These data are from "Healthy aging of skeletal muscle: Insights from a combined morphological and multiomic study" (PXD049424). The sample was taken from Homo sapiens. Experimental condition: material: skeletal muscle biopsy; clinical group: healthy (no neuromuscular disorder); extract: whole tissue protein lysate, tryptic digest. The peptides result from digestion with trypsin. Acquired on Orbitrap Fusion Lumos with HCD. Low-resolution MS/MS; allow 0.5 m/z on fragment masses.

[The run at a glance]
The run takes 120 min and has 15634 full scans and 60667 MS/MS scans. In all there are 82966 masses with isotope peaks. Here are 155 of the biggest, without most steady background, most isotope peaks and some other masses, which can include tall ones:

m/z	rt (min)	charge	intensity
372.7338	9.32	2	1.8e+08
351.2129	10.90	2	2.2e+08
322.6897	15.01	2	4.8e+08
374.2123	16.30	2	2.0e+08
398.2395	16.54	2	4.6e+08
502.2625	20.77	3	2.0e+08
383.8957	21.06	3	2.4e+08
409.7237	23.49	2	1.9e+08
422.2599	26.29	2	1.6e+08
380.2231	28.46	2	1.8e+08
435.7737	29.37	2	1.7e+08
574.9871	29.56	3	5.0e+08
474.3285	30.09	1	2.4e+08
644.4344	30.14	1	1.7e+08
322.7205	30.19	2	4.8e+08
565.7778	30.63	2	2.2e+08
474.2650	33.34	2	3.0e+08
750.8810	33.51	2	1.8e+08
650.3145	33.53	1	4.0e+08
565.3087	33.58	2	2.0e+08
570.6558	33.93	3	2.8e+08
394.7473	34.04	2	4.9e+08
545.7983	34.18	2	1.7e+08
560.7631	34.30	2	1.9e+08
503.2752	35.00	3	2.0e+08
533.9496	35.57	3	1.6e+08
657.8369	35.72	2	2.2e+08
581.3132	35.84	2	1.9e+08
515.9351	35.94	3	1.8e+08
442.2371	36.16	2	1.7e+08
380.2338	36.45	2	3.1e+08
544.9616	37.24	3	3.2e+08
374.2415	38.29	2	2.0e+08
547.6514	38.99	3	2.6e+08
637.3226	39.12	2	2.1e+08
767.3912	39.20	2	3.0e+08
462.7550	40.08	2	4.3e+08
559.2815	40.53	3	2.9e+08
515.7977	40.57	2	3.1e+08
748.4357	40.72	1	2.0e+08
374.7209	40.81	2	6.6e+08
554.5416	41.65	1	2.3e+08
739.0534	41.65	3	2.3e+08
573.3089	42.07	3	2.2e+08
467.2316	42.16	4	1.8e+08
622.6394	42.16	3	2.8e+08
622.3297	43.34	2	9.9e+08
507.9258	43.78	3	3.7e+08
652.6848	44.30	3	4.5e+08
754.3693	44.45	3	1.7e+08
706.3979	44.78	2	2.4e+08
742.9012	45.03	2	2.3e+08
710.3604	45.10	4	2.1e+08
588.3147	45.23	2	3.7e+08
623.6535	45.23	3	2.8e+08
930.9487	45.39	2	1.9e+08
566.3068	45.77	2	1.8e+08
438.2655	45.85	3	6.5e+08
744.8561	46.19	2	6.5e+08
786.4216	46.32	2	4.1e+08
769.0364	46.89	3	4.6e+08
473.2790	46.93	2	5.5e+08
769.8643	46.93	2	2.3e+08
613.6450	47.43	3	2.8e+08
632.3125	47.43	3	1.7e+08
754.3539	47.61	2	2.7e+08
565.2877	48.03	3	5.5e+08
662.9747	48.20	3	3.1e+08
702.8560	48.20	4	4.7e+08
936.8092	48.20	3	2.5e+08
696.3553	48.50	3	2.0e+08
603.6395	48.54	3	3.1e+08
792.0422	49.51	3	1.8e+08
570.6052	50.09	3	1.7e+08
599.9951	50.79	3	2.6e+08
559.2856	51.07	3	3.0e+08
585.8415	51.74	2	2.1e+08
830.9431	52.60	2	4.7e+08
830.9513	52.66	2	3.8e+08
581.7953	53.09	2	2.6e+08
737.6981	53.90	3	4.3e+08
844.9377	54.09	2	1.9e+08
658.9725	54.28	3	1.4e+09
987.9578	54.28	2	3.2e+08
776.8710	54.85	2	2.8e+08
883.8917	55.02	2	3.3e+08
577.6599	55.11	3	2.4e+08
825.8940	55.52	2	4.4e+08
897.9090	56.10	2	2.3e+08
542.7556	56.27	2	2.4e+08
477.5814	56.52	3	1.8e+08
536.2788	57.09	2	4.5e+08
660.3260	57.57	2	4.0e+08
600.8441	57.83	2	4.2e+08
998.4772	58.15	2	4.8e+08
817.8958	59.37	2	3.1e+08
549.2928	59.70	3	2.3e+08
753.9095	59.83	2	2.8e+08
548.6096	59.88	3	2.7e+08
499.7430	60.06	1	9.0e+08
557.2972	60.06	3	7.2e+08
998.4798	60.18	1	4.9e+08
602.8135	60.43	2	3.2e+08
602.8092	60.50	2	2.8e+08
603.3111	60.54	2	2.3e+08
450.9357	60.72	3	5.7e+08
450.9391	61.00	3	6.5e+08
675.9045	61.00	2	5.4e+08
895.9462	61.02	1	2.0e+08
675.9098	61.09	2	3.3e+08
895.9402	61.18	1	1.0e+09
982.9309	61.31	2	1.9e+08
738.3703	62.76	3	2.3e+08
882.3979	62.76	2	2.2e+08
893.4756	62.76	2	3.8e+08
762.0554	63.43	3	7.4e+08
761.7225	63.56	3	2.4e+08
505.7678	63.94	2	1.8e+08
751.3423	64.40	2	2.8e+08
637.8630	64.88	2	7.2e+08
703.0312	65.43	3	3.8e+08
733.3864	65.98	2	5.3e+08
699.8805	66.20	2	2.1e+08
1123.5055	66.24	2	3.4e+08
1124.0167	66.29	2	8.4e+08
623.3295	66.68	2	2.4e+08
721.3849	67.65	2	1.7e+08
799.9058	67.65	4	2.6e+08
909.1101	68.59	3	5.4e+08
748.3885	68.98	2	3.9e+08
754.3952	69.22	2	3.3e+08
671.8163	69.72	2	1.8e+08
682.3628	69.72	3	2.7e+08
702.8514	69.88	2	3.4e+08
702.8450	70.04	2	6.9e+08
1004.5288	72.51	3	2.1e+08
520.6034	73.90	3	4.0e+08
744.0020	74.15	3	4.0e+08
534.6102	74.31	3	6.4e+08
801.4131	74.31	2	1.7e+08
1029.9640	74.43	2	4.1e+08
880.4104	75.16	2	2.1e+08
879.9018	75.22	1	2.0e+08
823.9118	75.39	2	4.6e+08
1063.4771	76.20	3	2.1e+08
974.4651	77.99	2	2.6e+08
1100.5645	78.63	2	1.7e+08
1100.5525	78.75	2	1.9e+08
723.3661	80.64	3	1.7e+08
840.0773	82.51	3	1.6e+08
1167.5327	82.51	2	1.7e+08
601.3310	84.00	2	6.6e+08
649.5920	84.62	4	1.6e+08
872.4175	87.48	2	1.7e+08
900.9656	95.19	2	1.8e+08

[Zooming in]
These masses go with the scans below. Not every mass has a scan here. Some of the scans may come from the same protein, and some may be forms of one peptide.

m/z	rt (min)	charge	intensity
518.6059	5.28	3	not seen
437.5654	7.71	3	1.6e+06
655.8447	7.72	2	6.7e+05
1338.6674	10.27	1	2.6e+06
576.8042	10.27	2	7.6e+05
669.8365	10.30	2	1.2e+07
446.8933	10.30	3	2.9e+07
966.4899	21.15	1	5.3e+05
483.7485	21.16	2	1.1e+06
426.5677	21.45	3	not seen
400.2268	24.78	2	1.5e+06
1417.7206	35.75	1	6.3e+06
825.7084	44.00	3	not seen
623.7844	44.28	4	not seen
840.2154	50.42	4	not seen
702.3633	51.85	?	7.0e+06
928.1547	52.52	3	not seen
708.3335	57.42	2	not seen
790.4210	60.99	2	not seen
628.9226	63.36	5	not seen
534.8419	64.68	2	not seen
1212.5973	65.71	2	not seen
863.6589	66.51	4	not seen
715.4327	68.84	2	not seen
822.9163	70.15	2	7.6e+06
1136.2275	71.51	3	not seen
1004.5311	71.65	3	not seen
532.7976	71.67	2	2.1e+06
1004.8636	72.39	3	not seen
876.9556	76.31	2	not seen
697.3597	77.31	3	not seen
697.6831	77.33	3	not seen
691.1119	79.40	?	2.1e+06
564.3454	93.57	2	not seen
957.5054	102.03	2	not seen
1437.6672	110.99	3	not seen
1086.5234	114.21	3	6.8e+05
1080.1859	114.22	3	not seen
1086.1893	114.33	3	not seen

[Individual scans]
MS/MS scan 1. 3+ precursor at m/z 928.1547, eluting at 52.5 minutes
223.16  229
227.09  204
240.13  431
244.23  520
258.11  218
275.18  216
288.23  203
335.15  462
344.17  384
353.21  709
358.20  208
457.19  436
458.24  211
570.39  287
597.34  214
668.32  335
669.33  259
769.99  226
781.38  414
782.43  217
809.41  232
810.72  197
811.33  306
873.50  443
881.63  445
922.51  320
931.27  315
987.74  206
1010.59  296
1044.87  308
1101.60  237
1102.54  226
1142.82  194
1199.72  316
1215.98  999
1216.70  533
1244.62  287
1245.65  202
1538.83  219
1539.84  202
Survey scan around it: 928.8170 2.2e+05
Putative peptide: [Gln->pyro-Glu]-QKLPMDLLVLEDEKHHGAQSAALQK
Conf.: 0.90
Protein: Ankyrin repeat domain-containing protein 2 (ANKRD2, Q9GZV1)
Peak identities: 223.16 = b2-NH3, 240.13 = b2, 258.11 = y2-NH3, 275.18 = y2, 335.15 = b3-H2O, 353.21 = b3, 668.32 = a6, 781.38 = a7, 809.41 = b7, 810.72 = y22³⁺, 873.50 = y9, 881.63 = y16²⁺, 922.51 = b8, 931.27 = y17²⁺, 987.74 = y18²⁺, 1010.59 = y10, 1101.60 = y20²⁺, 1215.98 = y22²⁺

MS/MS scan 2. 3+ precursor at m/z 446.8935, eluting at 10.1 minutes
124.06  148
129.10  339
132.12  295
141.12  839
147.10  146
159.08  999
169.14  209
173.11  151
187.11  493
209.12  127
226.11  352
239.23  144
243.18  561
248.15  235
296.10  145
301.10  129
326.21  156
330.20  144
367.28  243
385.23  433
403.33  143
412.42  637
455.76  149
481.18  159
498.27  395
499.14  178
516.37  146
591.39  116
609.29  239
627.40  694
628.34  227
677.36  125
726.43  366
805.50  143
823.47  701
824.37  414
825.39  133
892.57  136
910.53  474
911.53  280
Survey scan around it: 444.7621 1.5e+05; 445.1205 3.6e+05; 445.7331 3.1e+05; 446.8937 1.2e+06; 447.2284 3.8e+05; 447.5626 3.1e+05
Putative peptide: GENQSPVELHTK
Conf.: 0.99
Protein: Carbonic anhydrase 3 (CA3, P07451)
Peak identities: 129.10 = y1-H2O, 147.10 = y1, 159.08 = a2, 169.14 = b2-H2O, 187.11 = b2, 243.18 = y6³⁺, 248.15 = y2, 301.10 = b3, 367.28 = y3-H2O, 385.23 = y3, 403.33 = y7-H2O²⁺, 412.42 = y7²⁺, 455.76 = y8²⁺, 498.27 = y4, 609.29 = y5-H2O, 627.40 = y5, 628.34 = y5 iso1, 726.43 = y6, 805.50 = y7-H2O, 823.47 = y7, 824.37 = y7 iso1, 910.53 = y8, 911.53 = y8 iso1

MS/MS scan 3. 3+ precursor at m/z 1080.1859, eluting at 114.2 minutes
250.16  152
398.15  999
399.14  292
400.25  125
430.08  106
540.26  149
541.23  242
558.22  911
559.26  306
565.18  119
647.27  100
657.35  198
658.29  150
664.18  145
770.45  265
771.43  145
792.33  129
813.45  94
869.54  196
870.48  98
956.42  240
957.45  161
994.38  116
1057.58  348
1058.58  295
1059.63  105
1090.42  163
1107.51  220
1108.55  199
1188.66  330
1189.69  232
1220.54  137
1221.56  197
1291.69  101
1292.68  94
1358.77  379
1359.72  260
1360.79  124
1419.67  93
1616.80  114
Putative peptide: NYDGDVQSDILAQGFGSLGLMTSVLVC[Carbamidomethyl]PD[Dehydrated]GK
Conf.: 0.85
Protein: Isocitrate dehydrogenase [NADP], mitochondrial (IDH2, P48735)
Peak identities: 250.16 = a2, 398.15 = y4, 399.14 = y4 iso1, 540.26 = y5-H2O, 541.23 = y5-NH3, 558.22 = y5, 559.26 = y5 iso1, 565.18 = b5, 647.27 = b6-NH3, 657.35 = y6, 664.18 = b6, 770.45 = y7, 771.43 = y7 iso1, 792.33 = b7, 869.54 = y8, 870.48 = y8 iso1, 956.42 = y9, 957.45 = y9 iso1, 994.38 = b9, 1057.58 = y10, 1058.58 = y10 iso1, 1090.42 = b10-NH3, 1107.51 = b10, 1188.66 = y11, 1189.69 = y11 iso1, 1220.54 = b11, 1291.69 = b12 or b25²⁺, 1358.77 = y13, 1359.72 = y13 iso1, 1419.67 = b13

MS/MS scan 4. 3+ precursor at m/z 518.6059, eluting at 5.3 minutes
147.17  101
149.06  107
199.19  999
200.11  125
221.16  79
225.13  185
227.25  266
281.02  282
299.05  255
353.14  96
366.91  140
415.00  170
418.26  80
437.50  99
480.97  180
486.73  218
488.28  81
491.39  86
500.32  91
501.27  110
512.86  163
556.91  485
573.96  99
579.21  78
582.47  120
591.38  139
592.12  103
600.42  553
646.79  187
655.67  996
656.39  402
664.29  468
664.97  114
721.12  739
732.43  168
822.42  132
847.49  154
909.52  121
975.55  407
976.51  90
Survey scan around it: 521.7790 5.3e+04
Putative peptide: LLQSHGADTNVRDK
Conf.: 0.99
Protein: Ankyrin repeat domain-containing protein 2 (ANKRD2, Q9GZV1)
Peak identities: 147.17 = y1, 199.19 = a2, 227.25 = b2, 366.91 = y6²⁺, 418.26 = y3, 480.97 = y13³⁺, 488.28 = y9²⁺, 500.32 = y4-NH3, 512.86 = parent-H2O³⁺, 556.91 = y10²⁺, 579.21 = b5, 591.38 = y11-H2O²⁺, 600.42 = y11²⁺, 646.79 = b12²⁺, 664.29 = y12²⁺, 721.12 = y13²⁺, 732.43 = y6, 822.42 = b8, 847.49 = y7, 975.55 = y9, 976.51 = y9 iso1

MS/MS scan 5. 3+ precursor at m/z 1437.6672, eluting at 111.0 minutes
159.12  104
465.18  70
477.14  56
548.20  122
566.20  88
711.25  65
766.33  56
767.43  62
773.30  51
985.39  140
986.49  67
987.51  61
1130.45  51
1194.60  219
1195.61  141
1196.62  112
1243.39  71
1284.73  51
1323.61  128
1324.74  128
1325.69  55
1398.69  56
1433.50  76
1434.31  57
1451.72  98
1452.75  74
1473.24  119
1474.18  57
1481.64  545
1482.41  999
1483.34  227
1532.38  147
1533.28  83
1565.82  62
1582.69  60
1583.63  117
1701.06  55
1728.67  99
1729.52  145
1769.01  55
Putative peptide: DYWTYQGSFTTPPC[Carbamidomethyl]EEC[Carbamidomethyl]IVWLLLKEPMTVSSDQMAK
Conf.: 0.90
Protein: Carbonic anhydrase 3 (CA3, P07451)
Peak identities: 159.12 = immonium W, 465.18 = b3, 477.14 = y4, 548.20 = b4-H2O, 566.20 = b4, 711.25 = b5-H2O, 766.33 = y7, 1130.45 = b9-H2O, 1194.60 = y11, 1195.61 = y11 iso1, 1323.61 = y12, 1324.74 = y12 iso1, 1451.72 = y13, 1452.75 = y13 iso1, 1481.64 = y25²⁺, 1582.69 = y27²⁺

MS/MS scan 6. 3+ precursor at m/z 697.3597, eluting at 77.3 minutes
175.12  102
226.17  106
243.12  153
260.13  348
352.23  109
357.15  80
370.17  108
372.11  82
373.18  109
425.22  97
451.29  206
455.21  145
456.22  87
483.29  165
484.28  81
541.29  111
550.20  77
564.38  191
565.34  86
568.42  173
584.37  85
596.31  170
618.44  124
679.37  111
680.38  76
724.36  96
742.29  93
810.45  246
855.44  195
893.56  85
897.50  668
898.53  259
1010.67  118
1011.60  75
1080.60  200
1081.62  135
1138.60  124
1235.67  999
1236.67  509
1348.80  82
Putative peptide: MQIMTHLPGAISDMIYIR
Conf.: 0.99
Protein: D-beta-hydroxybutyrate dehydrogenase, mitochondrial (BDH1, Q02338)
Peak identities: 175.12 = y1, 226.17 = y3²⁺, 243.12 = b2-NH3, 260.13 = b2, 373.18 = b3, 451.29 = y3, 564.38 = y4, 565.34 = y4 iso1, 618.44 = y11²⁺, 724.36 = b6-H2O, 742.29 = b6, 810.45 = y6, 855.44 = b7, 897.50 = y7, 898.53 = y7 iso1, 1010.67 = y8, 1011.60 = y8 iso1, 1080.60 = b10, 1138.60 = y10, 1235.67 = y11, 1236.67 = y11 iso1, 1348.80 = y12

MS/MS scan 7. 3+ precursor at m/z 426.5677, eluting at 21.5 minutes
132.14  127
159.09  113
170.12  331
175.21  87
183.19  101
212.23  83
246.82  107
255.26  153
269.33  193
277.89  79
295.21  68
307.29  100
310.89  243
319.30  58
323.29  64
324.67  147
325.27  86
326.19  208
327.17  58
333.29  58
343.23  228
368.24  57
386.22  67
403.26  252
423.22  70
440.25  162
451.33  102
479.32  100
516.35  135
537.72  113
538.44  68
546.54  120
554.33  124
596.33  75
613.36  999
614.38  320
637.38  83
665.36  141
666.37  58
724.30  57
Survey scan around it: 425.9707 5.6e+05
Putative peptide: WRPPQPINNR
Conf.: 0.99
Protein: Carbonic anhydrase 3 (CA3, P07451)
Peak identities: 159.09 = immonium W, 175.21 = y1, 269.33 = b4²⁺, 307.29 = y5²⁺, 325.27 = b2-H2O, 326.19 = b2-NH3, 333.29 = b5²⁺, 343.23 = b2, 386.22 = y3-NH3, 403.26 = y3, 423.22 = b3-NH3, 440.25 = b3, 516.35 = y4, 546.54 = y9²⁺, 596.33 = y5-NH3, 613.36 = y5, 614.38 = y5 iso1, 665.36 = b5, 666.37 = b5 iso1

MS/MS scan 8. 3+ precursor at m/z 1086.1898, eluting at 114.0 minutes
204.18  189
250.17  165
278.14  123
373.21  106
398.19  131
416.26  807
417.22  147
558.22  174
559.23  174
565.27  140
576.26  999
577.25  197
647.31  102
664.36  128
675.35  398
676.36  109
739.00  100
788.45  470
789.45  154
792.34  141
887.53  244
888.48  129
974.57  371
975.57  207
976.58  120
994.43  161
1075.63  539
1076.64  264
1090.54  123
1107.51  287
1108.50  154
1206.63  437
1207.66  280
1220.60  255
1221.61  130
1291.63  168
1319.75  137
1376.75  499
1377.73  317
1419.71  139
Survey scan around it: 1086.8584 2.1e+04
Against scan 3, this peptide measures about 18.01 Da heavier. Shared peaks include that scan's b5, b6, b7, b9, b10, b11 and b13. Moved by the same mass: that scan's y4 to 416.26, y5 to 576.26, y6 to 675.35, y7 to 788.45, y8 to 887.53.
Putative peptide: NYDGDVQSDILAQGFGSLGLMTSVLVC[Carbamidomethyl]PDGK
Conf.: 0.99
Protein: Isocitrate dehydrogenase [NADP], mitochondrial (IDH2, P48735)
Peak identities: 204.18 = y2, 250.17 = a2, 278.14 = b2, 398.19 = y4-H2O, 416.26 = y4, 417.22 = y4 iso1, 558.22 = y5-H2O, 559.23 = y5-NH3, 565.27 = b5, 576.26 = y5, 577.25 = y5 iso1, 647.31 = b6-NH3, 664.36 = b6, 675.35 = y6, 676.36 = y6 iso1, 739.00 = b14²⁺, 788.45 = y7, 789.45 = y7 iso1, 792.34 = b7, 887.53 = y8, 888.48 = y8 iso1, 974.57 = y9, 975.57 = y9 iso1, 994.43 = b9, 1075.63 = y10, 1076.64 = y10 iso1, 1090.54 = b10-NH3, 1107.51 = b10, 1108.50 = b10 iso1, 1206.63 = y11, 1207.66 = y11 iso1, 1220.60 = b11, 1221.61 = b11 iso1, 1291.63 = b12, 1319.75 = y12, 1376.75 = y13, 1377.73 = y13 iso1, 1419.71 = b13

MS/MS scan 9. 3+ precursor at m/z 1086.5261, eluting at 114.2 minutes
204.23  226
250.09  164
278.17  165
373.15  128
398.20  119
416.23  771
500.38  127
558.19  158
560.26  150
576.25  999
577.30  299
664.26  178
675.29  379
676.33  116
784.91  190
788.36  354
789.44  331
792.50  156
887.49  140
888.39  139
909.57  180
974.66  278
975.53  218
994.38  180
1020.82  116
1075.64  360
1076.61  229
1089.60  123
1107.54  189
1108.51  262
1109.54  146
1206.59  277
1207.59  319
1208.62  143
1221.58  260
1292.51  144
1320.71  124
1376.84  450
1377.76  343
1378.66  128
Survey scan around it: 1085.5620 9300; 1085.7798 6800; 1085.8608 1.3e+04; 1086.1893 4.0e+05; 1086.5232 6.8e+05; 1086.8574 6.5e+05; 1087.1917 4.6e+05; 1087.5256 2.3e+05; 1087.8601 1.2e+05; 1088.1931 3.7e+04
Putative peptide: NYDGDVQSDILAQGFGSLGLMTSVLVC[Carbamidomethyl]PDGK isolated at M+1
Conf.: 0.90
Protein: Isocitrate dehydrogenase [NADP], mitochondrial (IDH2, P48735)
Peak identities: 204.23 = y2, 250.09 = a2, 278.17 = b2, 398.20 = y4-H2O, 416.23 = y4, 558.19 = y5-H2O, 576.25 = y5, 577.30 = y5 iso1, 664.26 = b6, 675.29 = y6, 676.33 = y6 iso1, 788.36 = y7, 887.49 = y8, 974.66 = y9 or y19-H2O²⁺, 994.38 = b9, 1075.64 = y10 or y21²⁺, 1107.54 = b10, 1206.59 = y11, 1376.84 = y13, 1377.76 = y13 iso1

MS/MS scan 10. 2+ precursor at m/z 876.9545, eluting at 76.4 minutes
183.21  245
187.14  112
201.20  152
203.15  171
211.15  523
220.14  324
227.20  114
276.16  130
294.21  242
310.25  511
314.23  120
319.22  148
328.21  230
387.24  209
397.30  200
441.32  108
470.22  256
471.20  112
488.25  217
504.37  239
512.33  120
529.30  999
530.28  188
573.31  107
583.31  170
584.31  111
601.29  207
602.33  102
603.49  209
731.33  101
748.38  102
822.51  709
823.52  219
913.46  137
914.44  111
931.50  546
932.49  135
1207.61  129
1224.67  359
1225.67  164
Putative peptide: SLLSSAENEPPVPLVSN
Conf.: 0.90
Protein: Carbonic anhydrase 3 (CA3, P07451)
Peak identities: 183.21 = b2-H2O, 201.20 = b2, 203.15 = y2-NH3, 220.14 = y2, 314.23 = b3, 319.22 = y3, 470.22 = b5-H2O, 488.25 = b5, 512.33 = y5-NH3, 529.30 = y5, 530.28 = y5 iso1, 822.51 = y8, 823.52 = y8 iso1, 913.46 = b9-H2O, 931.50 = b9, 932.49 = b9 iso1, 1207.61 = b12-NH3, 1224.67 = b12, 1225.67 = b12 iso1

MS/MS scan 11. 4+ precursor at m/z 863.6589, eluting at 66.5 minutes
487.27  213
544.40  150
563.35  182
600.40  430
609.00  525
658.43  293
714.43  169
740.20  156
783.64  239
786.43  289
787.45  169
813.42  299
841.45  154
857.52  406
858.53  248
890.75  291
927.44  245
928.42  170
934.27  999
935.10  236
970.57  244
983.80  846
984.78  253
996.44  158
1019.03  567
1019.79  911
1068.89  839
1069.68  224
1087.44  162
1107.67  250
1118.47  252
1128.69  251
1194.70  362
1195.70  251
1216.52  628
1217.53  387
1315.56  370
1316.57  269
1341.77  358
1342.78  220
Putative peptide: not identified

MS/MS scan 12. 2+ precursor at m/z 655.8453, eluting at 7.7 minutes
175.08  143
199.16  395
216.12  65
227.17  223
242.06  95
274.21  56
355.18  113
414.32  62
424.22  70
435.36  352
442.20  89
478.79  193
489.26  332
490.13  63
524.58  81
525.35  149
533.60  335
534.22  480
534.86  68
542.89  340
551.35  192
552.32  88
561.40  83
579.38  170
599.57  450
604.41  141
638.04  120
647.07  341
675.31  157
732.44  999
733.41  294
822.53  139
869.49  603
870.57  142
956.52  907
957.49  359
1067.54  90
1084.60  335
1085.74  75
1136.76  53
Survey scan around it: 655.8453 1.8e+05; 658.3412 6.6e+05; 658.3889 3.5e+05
Against scan 4, this peptide measures about 243.12 Da lighter. The peaks in common include scan 4's b2, b5 and b8. Moved by the same mass, divided by the ion's charge: that scan's y3 to 175.08 (y1 here), y6 to 489.26 (y4 here), y7 to 604.41 (y5 here), y9 to 732.44 (y7 here), y10²⁺ to 435.36 (y8²⁺ here).
Putative peptide: LLQSHGADTNVR
Conf.: 0.99
Protein: Ankyrin repeat domain-containing protein 2 (ANKRD2, Q9GZV1)
Peak identities: 175.08 = y1, 199.16 = a2, 227.17 = b2, 274.21 = y2, 355.18 = b3, 414.32 = a4, 424.22 = b4-H2O, 435.36 = y8²⁺, 442.20 = b4, 478.79 = y9²⁺, 489.26 = y4, 490.13 = y4 iso1, 542.89 = y10²⁺, 551.35 = a5, 561.40 = b5-H2O, 579.38 = b5, 599.57 = y11²⁺, 604.41 = y5, 647.07 = parent-H2O²⁺, 675.31 = y6, 732.44 = y7, 733.41 = y7 iso1, 822.53 = b8, 869.49 = y8, 870.57 = y8 iso1, 956.52 = y9, 957.49 = y9 iso1, 1067.54 = y10-NH3, 1084.60 = y10, 1085.74 = y10 iso1, 1136.76 = b11

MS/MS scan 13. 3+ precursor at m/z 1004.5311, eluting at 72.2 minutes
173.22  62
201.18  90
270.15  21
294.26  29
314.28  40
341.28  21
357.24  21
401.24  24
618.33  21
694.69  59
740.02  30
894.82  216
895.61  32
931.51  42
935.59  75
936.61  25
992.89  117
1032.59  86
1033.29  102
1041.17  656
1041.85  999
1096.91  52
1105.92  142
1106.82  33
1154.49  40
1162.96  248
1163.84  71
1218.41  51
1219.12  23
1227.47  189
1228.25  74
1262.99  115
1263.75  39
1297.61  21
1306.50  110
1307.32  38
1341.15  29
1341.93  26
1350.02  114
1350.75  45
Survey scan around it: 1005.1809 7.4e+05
Relative to scan 10, the neutral mass is about 1258.68 Da heavier. The peaks in common include that scan's b2, b3 and b9.
Putative peptide: SLLSSAENEPPVPLVSNWRPPQPINNR
Conf.: 0.90
Protein: Carbonic anhydrase 3 (CA3, P07451)
Peak identities: 173.22 = a2, 201.18 = b2, 314.28 = b3, 401.24 = b4, 694.69 = y18³⁺, 740.02 = y12²⁺, 894.82 = y15²⁺, 931.51 = b9, 935.59 = y8, 936.61 = y8 iso1, 992.89 = y17²⁺, 1041.17 = y18²⁺, 1105.92 = y19²⁺, 1162.96 = y20²⁺, 1218.41 = y21-H2O²⁺, 1227.47 = y21²⁺, 1262.99 = y22²⁺, 1306.50 = y23²⁺, 1350.02 = y24²⁺

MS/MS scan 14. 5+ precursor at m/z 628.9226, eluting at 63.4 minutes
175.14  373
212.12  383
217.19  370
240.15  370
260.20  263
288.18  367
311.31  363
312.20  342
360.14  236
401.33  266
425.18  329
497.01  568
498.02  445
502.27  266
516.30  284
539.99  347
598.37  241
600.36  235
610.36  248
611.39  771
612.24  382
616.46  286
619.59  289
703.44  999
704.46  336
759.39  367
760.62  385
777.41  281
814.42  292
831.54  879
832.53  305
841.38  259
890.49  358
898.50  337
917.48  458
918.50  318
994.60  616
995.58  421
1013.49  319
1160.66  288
Putative peptide: no peptide assigned

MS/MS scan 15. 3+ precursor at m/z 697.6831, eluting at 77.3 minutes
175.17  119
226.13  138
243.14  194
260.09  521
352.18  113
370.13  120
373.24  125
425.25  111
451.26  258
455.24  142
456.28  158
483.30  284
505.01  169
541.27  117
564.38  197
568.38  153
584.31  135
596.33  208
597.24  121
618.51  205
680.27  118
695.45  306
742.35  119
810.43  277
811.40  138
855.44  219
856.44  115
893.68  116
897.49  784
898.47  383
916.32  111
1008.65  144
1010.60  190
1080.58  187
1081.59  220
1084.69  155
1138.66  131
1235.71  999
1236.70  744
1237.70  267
Putative peptide: MQIMTHLPGAISDMIYIR isolated at M+1
Conf.: 0.90
Protein: D-beta-hydroxybutyrate dehydrogenase, mitochondrial (BDH1, Q02338)
Peak identities: 175.17 = y1, 226.13 = y3²⁺, 243.14 = b2-NH3, 260.09 = b2, 373.24 = b3, 451.26 = y3, 564.38 = y4, 618.51 = y11²⁺, 695.45 = y5, 742.35 = b6, 810.43 = y6, 811.40 = y6 iso1, 855.44 = b7, 856.44 = b7 iso1, 897.49 = y7, 898.47 = y7 iso1, 916.32 = y16²⁺, 1010.60 = y8, 1080.58 = b10, 1081.59 = y9, 1138.66 = y10, 1235.71 = y11, 1236.70 = y11 iso1

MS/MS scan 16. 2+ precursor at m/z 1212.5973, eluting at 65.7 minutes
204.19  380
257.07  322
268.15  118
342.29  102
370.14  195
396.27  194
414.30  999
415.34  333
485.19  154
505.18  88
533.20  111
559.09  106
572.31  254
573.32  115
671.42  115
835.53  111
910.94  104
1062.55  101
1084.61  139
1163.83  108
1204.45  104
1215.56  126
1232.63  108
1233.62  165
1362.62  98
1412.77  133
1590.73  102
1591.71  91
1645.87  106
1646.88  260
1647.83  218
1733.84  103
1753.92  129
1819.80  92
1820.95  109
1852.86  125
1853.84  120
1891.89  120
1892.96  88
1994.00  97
Putative peptide: no reliable match

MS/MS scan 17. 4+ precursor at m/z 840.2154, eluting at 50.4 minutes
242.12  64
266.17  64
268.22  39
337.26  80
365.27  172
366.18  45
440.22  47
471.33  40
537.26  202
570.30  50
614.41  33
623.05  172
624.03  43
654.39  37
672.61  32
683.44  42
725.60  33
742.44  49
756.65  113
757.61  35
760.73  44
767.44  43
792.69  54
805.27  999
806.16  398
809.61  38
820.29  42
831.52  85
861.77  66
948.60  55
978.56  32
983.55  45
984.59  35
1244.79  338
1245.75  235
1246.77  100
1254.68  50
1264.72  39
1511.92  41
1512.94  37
Putative peptide: IQKPNEVSSPPTTSAVIPPAVPQAQHLVAQPR
Conf.: 0.90
Protein: Myopalladin (MYPN, Q86TC9)
Peak identities: 242.12 = b2, 471.33 = y4, 570.30 = y5, 623.05 = y11²⁺, 672.61 = y12²⁺, 683.44 = y6, 756.65 = y14²⁺, 805.27 = y15²⁺, 809.61 = b7, 861.77 = y16²⁺, 948.60 = y8, 983.55 = b9, 984.59 = b9 iso1, 1244.79 = y11, 1245.75 = y11 iso1, 1511.92 = y14, 1512.94 = y14 iso1

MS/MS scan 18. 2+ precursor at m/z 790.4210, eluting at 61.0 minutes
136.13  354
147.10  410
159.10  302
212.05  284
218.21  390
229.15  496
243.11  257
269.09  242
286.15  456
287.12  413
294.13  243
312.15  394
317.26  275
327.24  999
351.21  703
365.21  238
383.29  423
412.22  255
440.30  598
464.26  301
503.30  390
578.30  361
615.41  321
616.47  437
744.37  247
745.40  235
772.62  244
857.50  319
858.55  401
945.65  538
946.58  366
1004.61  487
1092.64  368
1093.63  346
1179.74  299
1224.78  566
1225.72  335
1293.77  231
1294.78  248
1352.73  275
Putative peptide: TGQNSFSLELSVVAK
Conf.: 0.99
Protein: Myopalladin (MYPN, Q86TC9)
Peak identities: 147.10 = y1, 159.10 = b2, 218.21 = y2, 269.09 = b3-H2O, 317.26 = y3, 503.30 = y5, 616.47 = y6, 858.55 = y8, 945.65 = y9, 946.58 = y9 iso1, 1092.64 = y10, 1179.74 = y11, 1293.77 = y12

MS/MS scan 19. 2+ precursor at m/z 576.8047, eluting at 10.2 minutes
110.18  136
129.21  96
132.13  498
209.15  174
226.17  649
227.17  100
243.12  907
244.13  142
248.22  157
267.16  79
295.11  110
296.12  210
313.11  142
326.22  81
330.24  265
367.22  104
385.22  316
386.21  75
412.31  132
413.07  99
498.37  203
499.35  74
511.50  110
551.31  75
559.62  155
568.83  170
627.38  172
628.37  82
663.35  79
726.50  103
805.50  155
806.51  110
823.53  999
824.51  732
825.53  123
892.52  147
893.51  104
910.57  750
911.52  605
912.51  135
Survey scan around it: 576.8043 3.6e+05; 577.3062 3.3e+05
Against scan 2, the neutral mass is about 186.06 Da lighter. The two peak together, so the shorter may have broken off the longer in the ion source. The peaks in common include that scan's y2, y3, y4, y5, y6, y7, y7²⁺ and y8.
Putative peptide: NQSPVELHTK
Conf.: 0.99
Protein: Carbonic anhydrase 3 (CA3, P07451)
Peak identities: 110.18 = immonium H, 129.21 = y1-H2O, 226.17 = b2-NH3, 243.12 = b2, 248.22 = y2, 313.11 = b3-NH3, 330.24 = b3, 367.22 = y3-H2O, 385.22 = y3, 386.21 = y3 iso1, 412.31 = y7²⁺, 498.37 = y4, 499.35 = y4 iso1, 627.38 = y5, 628.37 = y5 iso1, 726.50 = y6, 805.50 = y7-H2O, 823.53 = y7, 892.52 = y8-H2O, 910.57 = y8

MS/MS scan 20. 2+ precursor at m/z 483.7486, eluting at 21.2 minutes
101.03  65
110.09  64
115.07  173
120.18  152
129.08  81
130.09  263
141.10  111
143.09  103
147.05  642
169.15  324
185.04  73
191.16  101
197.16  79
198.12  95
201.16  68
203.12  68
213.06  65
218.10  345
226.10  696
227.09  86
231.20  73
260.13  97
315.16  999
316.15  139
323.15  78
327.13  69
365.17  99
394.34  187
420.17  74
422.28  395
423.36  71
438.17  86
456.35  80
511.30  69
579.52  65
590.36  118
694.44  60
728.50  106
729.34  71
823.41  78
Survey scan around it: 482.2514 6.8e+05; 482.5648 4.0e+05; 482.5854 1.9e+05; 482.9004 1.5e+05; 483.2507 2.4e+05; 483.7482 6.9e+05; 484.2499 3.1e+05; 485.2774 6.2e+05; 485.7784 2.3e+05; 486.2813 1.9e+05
Putative peptide: ETPQPVPAQ
Conf.: 0.99
Protein: Ankyrin repeat domain-containing protein 2 (ANKRD2, Q9GZV1)
Peak identities: 129.08 = y1-H2O, 130.09 = y1-NH3, 147.05 = y1, 201.16 = y2-NH3, 203.12 = a2, 213.06 = b2-H2O, 218.10 = y2, 231.20 = b2, 315.16 = y3, 438.17 = b4-H2O, 456.35 = b4, 511.30 = y5

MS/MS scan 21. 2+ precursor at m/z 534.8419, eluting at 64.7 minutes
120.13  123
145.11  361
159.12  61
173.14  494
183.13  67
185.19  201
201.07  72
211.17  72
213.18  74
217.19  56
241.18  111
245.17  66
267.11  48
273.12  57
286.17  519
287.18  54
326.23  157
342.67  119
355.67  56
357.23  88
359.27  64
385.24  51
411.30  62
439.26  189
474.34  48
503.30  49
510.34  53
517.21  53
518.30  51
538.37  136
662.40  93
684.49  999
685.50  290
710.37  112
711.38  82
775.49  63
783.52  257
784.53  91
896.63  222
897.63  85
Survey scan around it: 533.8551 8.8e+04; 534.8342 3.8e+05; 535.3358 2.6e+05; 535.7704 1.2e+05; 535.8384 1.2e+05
Putative peptide: TALVPLDLVK
Conf.: 0.90
Protein: Solute carrier family 25 member 3 (SLC25A3, Q00325)
Peak identities: 145.11 = a2, 173.14 = b2, 286.17 = b3, 342.67 = y6²⁺, 357.23 = a4, 359.27 = y3, 385.24 = b4, 474.34 = y4, 684.49 = y6, 685.50 = y6 iso1, 710.37 = b7, 783.52 = y7, 784.53 = y7 iso1, 896.63 = y8, 897.63 = y8 iso1

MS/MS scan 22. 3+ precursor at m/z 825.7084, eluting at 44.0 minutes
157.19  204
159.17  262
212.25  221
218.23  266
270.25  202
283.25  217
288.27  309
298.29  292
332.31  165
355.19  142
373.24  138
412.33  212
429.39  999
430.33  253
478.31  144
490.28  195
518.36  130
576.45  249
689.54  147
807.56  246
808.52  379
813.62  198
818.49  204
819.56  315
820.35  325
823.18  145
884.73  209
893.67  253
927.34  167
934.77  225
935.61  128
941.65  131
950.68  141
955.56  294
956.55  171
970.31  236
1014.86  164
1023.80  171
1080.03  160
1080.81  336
Putative peptide: EWGYASHN[Ammonia-loss]GPDHWHELFPNAK
Conf.: 0.35
Protein: Carbonic anhydrase 3 (CA3, P07451), if the peptide is right
Peak identities: 159.17 = immonium W, 218.23 = y2, 288.27 = a2, 332.31 = y3, 355.19 = b3-H2O, 373.24 = b3, 412.33 = y4-NH3, 429.39 = y4, 430.33 = y4 iso1, 478.31 = y8²⁺, 518.36 = b4-H2O, 576.45 = y5, 689.54 = y6, 818.49 = y7, 823.18 = y14²⁺, 941.65 = b16-H2O²⁺, 950.68 = b16²⁺, 955.56 = y8, 956.55 = y8 iso1, 1080.81 = y19²⁺

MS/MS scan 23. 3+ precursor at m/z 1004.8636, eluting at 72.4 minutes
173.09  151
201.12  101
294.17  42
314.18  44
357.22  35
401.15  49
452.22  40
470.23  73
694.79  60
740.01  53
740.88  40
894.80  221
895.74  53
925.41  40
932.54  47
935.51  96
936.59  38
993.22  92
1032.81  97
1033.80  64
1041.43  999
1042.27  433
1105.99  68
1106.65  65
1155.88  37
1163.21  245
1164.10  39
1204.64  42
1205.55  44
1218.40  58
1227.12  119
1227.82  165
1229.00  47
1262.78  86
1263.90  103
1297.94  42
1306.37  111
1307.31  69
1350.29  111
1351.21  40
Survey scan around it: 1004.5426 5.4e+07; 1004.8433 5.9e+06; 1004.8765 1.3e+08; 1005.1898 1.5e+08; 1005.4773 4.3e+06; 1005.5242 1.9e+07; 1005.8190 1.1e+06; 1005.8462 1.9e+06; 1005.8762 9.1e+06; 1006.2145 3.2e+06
Putative peptide: SLLSSAENEPPVPLVSNWRPPQPINN[Deamidated]R
Conf.: 0.20
Other contenders: SLLSSAENEPPVPLVSN[Deamidated]WRPPQPINNR [0.20]; SLLSSAENEPPVPLVSNWRPPQPINNR isolated at M+1 [0.10]; SLLSSAENEPPVPLVSNWRPPQ[Deamidated]PINNR [0.10]
Protein: Carbonic anhydrase 3 (CA3, P07451), if the peptide is right
Peak identities for the leading candidate: 173.09 = a2, 201.12 = b2, 314.18 = b3, 401.15 = b4, 470.23 = b5-H2O, 694.79 = y18³⁺, 894.80 = y15²⁺ or y24-H2O³⁺, 935.51 = y16-H2O²⁺, 993.22 = y17²⁺, 1032.81 = y18-H2O²⁺, 1041.43 = y18²⁺, 1105.99 = y19²⁺, 1163.21 = y20²⁺, 1227.82 = y21²⁺, 1306.37 = y23²⁺, 1350.29 = y24²⁺

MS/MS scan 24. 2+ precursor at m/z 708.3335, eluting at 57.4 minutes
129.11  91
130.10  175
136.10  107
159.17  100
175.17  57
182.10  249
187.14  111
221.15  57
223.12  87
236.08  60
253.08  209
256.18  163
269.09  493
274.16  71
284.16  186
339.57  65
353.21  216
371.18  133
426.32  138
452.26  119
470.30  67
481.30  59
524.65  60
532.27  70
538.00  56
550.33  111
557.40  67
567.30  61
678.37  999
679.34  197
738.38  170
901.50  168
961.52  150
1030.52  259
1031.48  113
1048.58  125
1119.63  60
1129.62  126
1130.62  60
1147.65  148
Putative peptide: HDPSLQPWSVSY
Conf.: 0.99
Protein: Carbonic anhydrase 3 (CA3, P07451)
Peak identities: 136.10 = immonium Y, 159.17 = immonium W, 182.10 = y1, 236.08 = b2-NH3, 253.08 = b2, 269.09 = y2, 532.27 = b5-H2O, 550.33 = b5, 678.37 = b6, 679.34 = b6 iso1, 738.38 = y6, 961.52 = b8, 1030.52 = b9-H2O, 1048.58 = b9 or y9-H2O, 1119.63 = a10, 1129.62 = b10-H2O, 1147.65 = b10

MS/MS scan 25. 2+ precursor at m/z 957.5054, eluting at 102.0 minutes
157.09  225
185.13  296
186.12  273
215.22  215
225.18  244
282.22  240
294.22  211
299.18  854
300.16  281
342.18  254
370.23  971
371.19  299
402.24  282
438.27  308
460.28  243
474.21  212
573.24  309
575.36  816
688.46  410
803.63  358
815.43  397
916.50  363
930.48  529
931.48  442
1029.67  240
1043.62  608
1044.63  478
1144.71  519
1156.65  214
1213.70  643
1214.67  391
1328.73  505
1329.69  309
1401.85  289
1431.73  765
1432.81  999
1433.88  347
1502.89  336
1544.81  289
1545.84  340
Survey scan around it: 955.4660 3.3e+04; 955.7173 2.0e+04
Putative peptide: ALNALCDGLIDELNQALK
Conf.: 0.99
Protein: Enoyl-CoA hydratase, mitochondrial (ECHS1, P30084)
Peak identities: 157.09 = a2, 185.13 = b2, 282.22 = b3-NH3, 299.18 = b3, 342.18 = a4, 370.23 = b4, 371.19 = b4 iso1, 573.24 = y5, 815.43 = y7, 930.48 = y8, 1043.62 = y9, 1044.63 = y9 iso1, 1156.65 = y10, 1213.70 = y11, 1214.67 = y11 iso1, 1328.73 = y12, 1329.69 = y12 iso1, 1431.73 = y13, 1544.81 = y14, 1545.84 = y14 iso1

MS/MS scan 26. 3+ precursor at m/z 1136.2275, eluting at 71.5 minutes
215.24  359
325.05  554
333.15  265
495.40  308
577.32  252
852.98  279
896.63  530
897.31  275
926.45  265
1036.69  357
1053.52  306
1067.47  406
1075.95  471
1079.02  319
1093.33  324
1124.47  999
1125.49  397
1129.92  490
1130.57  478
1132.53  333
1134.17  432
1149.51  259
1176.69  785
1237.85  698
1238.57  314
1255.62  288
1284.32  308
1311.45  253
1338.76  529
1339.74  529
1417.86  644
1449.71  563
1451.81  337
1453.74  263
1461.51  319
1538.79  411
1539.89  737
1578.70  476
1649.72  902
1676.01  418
Putative peptide: ELEN[Deamidated]SPDIHIVQAGNLHSLTIAEAFEEDTGR
Conf.: 0.40
Other contenders: ELENSPDIHIVQAGNLHSLTIAEAFEEDTGR isolated at M+1 [0.35]; ELENSPDIHIVQAGN[Deamidated]LHSLTIAEAFEEDTGR [0.10]
Protein: Myopalladin (MYPN, Q86TC9)
Peak identities for the leading candidate: 215.24 = a2, 333.15 = y3, 577.32 = y5, 926.45 = b17-H2O²⁺ or b17-NH3²⁺, 1036.69 = b9, 1053.52 = y9, 1093.33 = y30³⁺, 1124.47 = y10, 1125.49 = y10 iso1, 1129.92 = y21²⁺, 1130.57 = parent-H2O³⁺, 1149.51 = b10, 1237.85 = y11, 1311.45 = y24²⁺, 1338.76 = y12, 1339.74 = y12 iso1, 1451.81 = y13, 1538.79 = y14, 1676.01 = y15

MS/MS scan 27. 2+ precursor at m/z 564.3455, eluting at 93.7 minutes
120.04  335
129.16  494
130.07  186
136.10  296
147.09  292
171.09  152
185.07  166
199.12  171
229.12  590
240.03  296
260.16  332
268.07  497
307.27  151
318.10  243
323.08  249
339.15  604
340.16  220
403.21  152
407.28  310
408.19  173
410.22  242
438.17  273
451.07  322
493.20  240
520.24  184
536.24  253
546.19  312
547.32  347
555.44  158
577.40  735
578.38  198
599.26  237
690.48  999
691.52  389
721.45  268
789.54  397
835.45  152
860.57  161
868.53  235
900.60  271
Putative peptide: D[Dehydrated]GIAVIGIFLK
Conf.: 0.55
Other contenders: D[Dehydrated]GLAVLGIFLK [0.35]
Protein: Carbonic anhydrase 3 (CA3, P07451) (or a close relative)
Peak identities for the leading candidate: 120.04 = immonium F, 129.16 = y1-H2O, 147.09 = y1, 240.03 = a3, 260.16 = y2, 268.07 = b3, 339.15 = b4, 407.28 = y3, 410.22 = a5, 438.17 = b5, 520.24 = y4, 555.44 = parent-H2O²⁺, 577.40 = y5, 578.38 = y5 iso1, 690.48 = y6, 691.52 = y6 iso1, 721.45 = b8, 789.54 = y7, 860.57 = y8, 868.53 = b9

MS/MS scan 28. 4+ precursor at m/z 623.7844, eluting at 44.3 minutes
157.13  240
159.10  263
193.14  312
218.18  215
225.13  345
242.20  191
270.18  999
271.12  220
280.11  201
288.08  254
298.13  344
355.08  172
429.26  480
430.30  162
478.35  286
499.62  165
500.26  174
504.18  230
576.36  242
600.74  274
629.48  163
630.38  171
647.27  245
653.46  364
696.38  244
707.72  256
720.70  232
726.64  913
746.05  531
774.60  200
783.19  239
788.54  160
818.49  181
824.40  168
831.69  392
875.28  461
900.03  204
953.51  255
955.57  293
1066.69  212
Putative peptide: EWGYASHNGPDHWHELFPNAK
Conf.: 0.99
Protein: Carbonic anhydrase 3 (CA3, P07451)
Peak identities: 159.10 = immonium W, 218.18 = y2, 288.08 = a2, 298.13 = b2-H2O, 355.08 = b3-H2O, 429.26 = y4, 430.30 = y4 iso1, 478.35 = y8²⁺, 576.36 = y5, 629.48 = y16³⁺, 653.46 = y17³⁺, 707.72 = y18³⁺, 726.64 = y19³⁺, 746.05 = y12²⁺, 774.60 = y13²⁺, 788.54 = y20³⁺, 818.49 = y7, 831.69 = y14²⁺, 900.03 = y15²⁺, 955.57 = y8

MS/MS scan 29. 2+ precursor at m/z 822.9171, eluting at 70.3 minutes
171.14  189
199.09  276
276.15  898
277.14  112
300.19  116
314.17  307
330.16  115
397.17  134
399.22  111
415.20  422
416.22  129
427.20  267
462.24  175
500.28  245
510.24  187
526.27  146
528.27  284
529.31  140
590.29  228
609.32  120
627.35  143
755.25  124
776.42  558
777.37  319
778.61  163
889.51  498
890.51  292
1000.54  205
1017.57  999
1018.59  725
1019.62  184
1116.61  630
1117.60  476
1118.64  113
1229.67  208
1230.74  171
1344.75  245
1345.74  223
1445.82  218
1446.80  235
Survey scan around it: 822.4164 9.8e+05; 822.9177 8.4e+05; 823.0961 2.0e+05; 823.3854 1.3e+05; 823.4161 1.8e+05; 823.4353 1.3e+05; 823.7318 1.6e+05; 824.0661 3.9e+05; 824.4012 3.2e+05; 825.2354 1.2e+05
Putative peptide: TPTDLVQLWQADTR isolated at M+1
Conf.: 0.85
Protein: Ankyrin repeat domain-containing protein 2 (ANKRD2, Q9GZV1)
Peak identities: 171.14 = a2, 199.09 = b2, 276.15 = y2, 300.19 = b3, 397.17 = b4-H2O, 415.20 = b4, 416.22 = b4 iso1, 462.24 = y4, 500.28 = a5, 510.24 = b5-H2O, 528.27 = b5, 590.29 = y5, 609.32 = b6-H2O, 627.35 = b6, 776.42 = y6, 777.37 = y6 iso1, 889.51 = y7, 890.51 = y7 iso1, 1000.54 = y8-NH3, 1017.57 = y8, 1018.59 = y8 iso1, 1116.61 = y9, 1117.60 = y9 iso1, 1229.67 = y10, 1230.74 = y10 iso1, 1344.75 = y11, 1345.74 = y11 iso1, 1445.82 = y12, 1446.80 = y12 iso1

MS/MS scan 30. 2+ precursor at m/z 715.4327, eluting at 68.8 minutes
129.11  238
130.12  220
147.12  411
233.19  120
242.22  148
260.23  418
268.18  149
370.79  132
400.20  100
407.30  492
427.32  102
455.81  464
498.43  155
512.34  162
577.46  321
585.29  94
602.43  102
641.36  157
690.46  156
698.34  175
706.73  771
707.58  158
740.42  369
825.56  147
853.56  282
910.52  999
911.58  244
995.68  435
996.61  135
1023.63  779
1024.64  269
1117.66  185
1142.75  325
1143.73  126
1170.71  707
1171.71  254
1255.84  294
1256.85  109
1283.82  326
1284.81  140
Putative peptide: QRDGIAVIGIFLK
Conf.: 0.95
Other contenders: RQDGIAVIGIFLK [0.05]
Protein: Carbonic anhydrase 3 (CA3, P07451)
Peak identities for the leading candidate: 129.11 = y1-H2O, 147.12 = y1, 242.22 = y2-H2O, 260.23 = y2, 268.18 = b2-NH3, 370.79 = b7²⁺, 400.20 = b3, 407.30 = y3, 427.32 = b8²⁺, 455.81 = b9²⁺, 512.34 = b10²⁺, 577.46 = y5, 641.36 = b6, 690.46 = y6, 706.73 = parent-H2O²⁺, 740.42 = b7, 825.56 = a8, 853.56 = b8, 910.52 = b9, 911.58 = b9 iso1, 1023.63 = b10, 1024.64 = b10 iso1, 1170.71 = b11, 1171.71 = b11 iso1, 1283.82 = b12

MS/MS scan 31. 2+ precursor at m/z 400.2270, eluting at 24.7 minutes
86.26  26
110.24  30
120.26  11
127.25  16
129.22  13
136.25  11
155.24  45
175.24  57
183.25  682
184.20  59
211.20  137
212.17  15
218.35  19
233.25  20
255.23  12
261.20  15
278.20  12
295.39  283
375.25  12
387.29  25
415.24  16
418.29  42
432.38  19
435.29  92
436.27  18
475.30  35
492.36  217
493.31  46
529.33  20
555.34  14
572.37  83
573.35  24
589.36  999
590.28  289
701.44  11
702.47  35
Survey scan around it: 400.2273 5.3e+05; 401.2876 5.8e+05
Putative peptide: PLPGPYR
Conf.: 0.99
Protein: Carbonic anhydrase 3 (CA3, P07451)
Peak identities: 86.26 = immonium L/I, 175.24 = y1, 183.25 = a2, 211.20 = b2, 295.39 = y5²⁺, 418.29 = y3-NH3, 435.29 = y3, 436.27 = y3 iso1, 475.30 = y4-NH3, 492.36 = y4, 493.31 = y4 iso1, 572.37 = y5-NH3, 573.35 = y5-NH3 iso1, 589.36 = y5, 590.28 = y5 iso1, 702.47 = y6

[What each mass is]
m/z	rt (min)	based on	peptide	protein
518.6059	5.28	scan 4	LLQSHGADTNVRDK	ANKRD2
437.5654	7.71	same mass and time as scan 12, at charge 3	LLQSHGADTNVR	ANKRD2
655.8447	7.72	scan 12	LLQSHGADTNVR	ANKRD2
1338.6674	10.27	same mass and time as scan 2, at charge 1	GENQSPVELHTK	CA3
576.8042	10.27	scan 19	NQSPVELHTK	CA3
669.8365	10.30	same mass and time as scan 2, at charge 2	GENQSPVELHTK	CA3
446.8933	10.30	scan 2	GENQSPVELHTK	CA3
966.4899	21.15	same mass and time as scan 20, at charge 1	ETPQPVPAQ	ANKRD2
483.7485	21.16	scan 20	ETPQPVPAQ	ANKRD2
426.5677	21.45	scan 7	WRPPQPINNR	CA3
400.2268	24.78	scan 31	PLPGPYR	CA3
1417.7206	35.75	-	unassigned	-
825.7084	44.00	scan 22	EWGYASHN[Ammonia-loss]GPDHWHELFPNAK (only a guess)	CA3, if the peptide is right
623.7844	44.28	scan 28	EWGYASHNGPDHWHELFPNAK	CA3
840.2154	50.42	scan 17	IQKPNEVSSPPTTSAVIPPAVPQAQHLVAQPR	MYPN
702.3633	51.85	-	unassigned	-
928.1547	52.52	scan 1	[Gln->pyro-Glu]-QKLPMDLLVLEDEKHHGAQSAALQK	ANKRD2
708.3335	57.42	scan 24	HDPSLQPWSVSY	CA3
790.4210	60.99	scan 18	TGQNSFSLELSVVAK	MYPN
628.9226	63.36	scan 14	unassigned	-
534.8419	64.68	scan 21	TALVPLDLVK	SLC25A3
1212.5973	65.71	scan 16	unassigned	-
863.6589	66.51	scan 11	unassigned	-
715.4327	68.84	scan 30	QRDGIAVIGIFLK	CA3
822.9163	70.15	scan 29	TPTDLVQLWQADTR isolated at M+1	ANKRD2
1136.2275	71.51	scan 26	ELEN[Deamidated]SPDIHIVQAGNLHSLTIAEAFEEDTGR (uncertain)	MYPN
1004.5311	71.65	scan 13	SLLSSAENEPPVPLVSNWRPPQPINNR	CA3
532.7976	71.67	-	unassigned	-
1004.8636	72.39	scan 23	SLLSSAENEPPVPLVSNWRPPQPINN[Deamidated]R (only a guess)	CA3, if the peptide is right
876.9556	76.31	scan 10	SLLSSAENEPPVPLVSN	CA3
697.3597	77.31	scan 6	MQIMTHLPGAISDMIYIR	BDH1
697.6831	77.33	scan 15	MQIMTHLPGAISDMIYIR isolated at M+1	BDH1
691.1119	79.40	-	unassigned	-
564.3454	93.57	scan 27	D[Dehydrated]GIAVIGIFLK (I or L uncertain)	CA3 (or a close relative)
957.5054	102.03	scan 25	ALNALCDGLIDELNQALK	ECHS1
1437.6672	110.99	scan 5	DYWTYQGSFTTPPC[Carbamidomethyl]EEC[Carbamidomethyl]IVWLLLKEPMTVSSDQMAK	CA3
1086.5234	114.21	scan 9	NYDGDVQSDILAQGFGSLGLMTSVLVC[Carbamidomethyl]PDGK isolated at M+1	IDH2
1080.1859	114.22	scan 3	NYDGDVQSDILAQGFGSLGLMTSVLVC[Carbamidomethyl]PD[Dehydrated]GK	IDH2
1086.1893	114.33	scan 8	NYDGDVQSDILAQGFGSLGLMTSVLVC[Carbamidomethyl]PDGK	IDH2

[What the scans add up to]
- Scans 1, 4, 12, 20 and 29: 5 peptides of Ankyrin repeat domain-containing protein 2 (ANKRD2, Q9GZV1). These scans cover residues 64-88, 232-245, 315-328 and 352-360 of its 360 residues.
- Scans 2, 5, 7, 10, 13, 19, 24, 27, 28, 30 and 31: 11 peptides of Carbonic anhydrase 3 (CA3, P07451). These scans cover residues 4-36, 40-51, 83-89, 136-148, 189-224 and 227-253 of its 260 residues. 1 of the peptides could also come from a close relative. Scans 22 and 23 may belong here too.
- Scans 17, 18 and 26: 3 peptides of Myopalladin (MYPN, Q86TC9). These scans cover residues 308-338, 378-409 and 1152-1166 of its 1320 residues.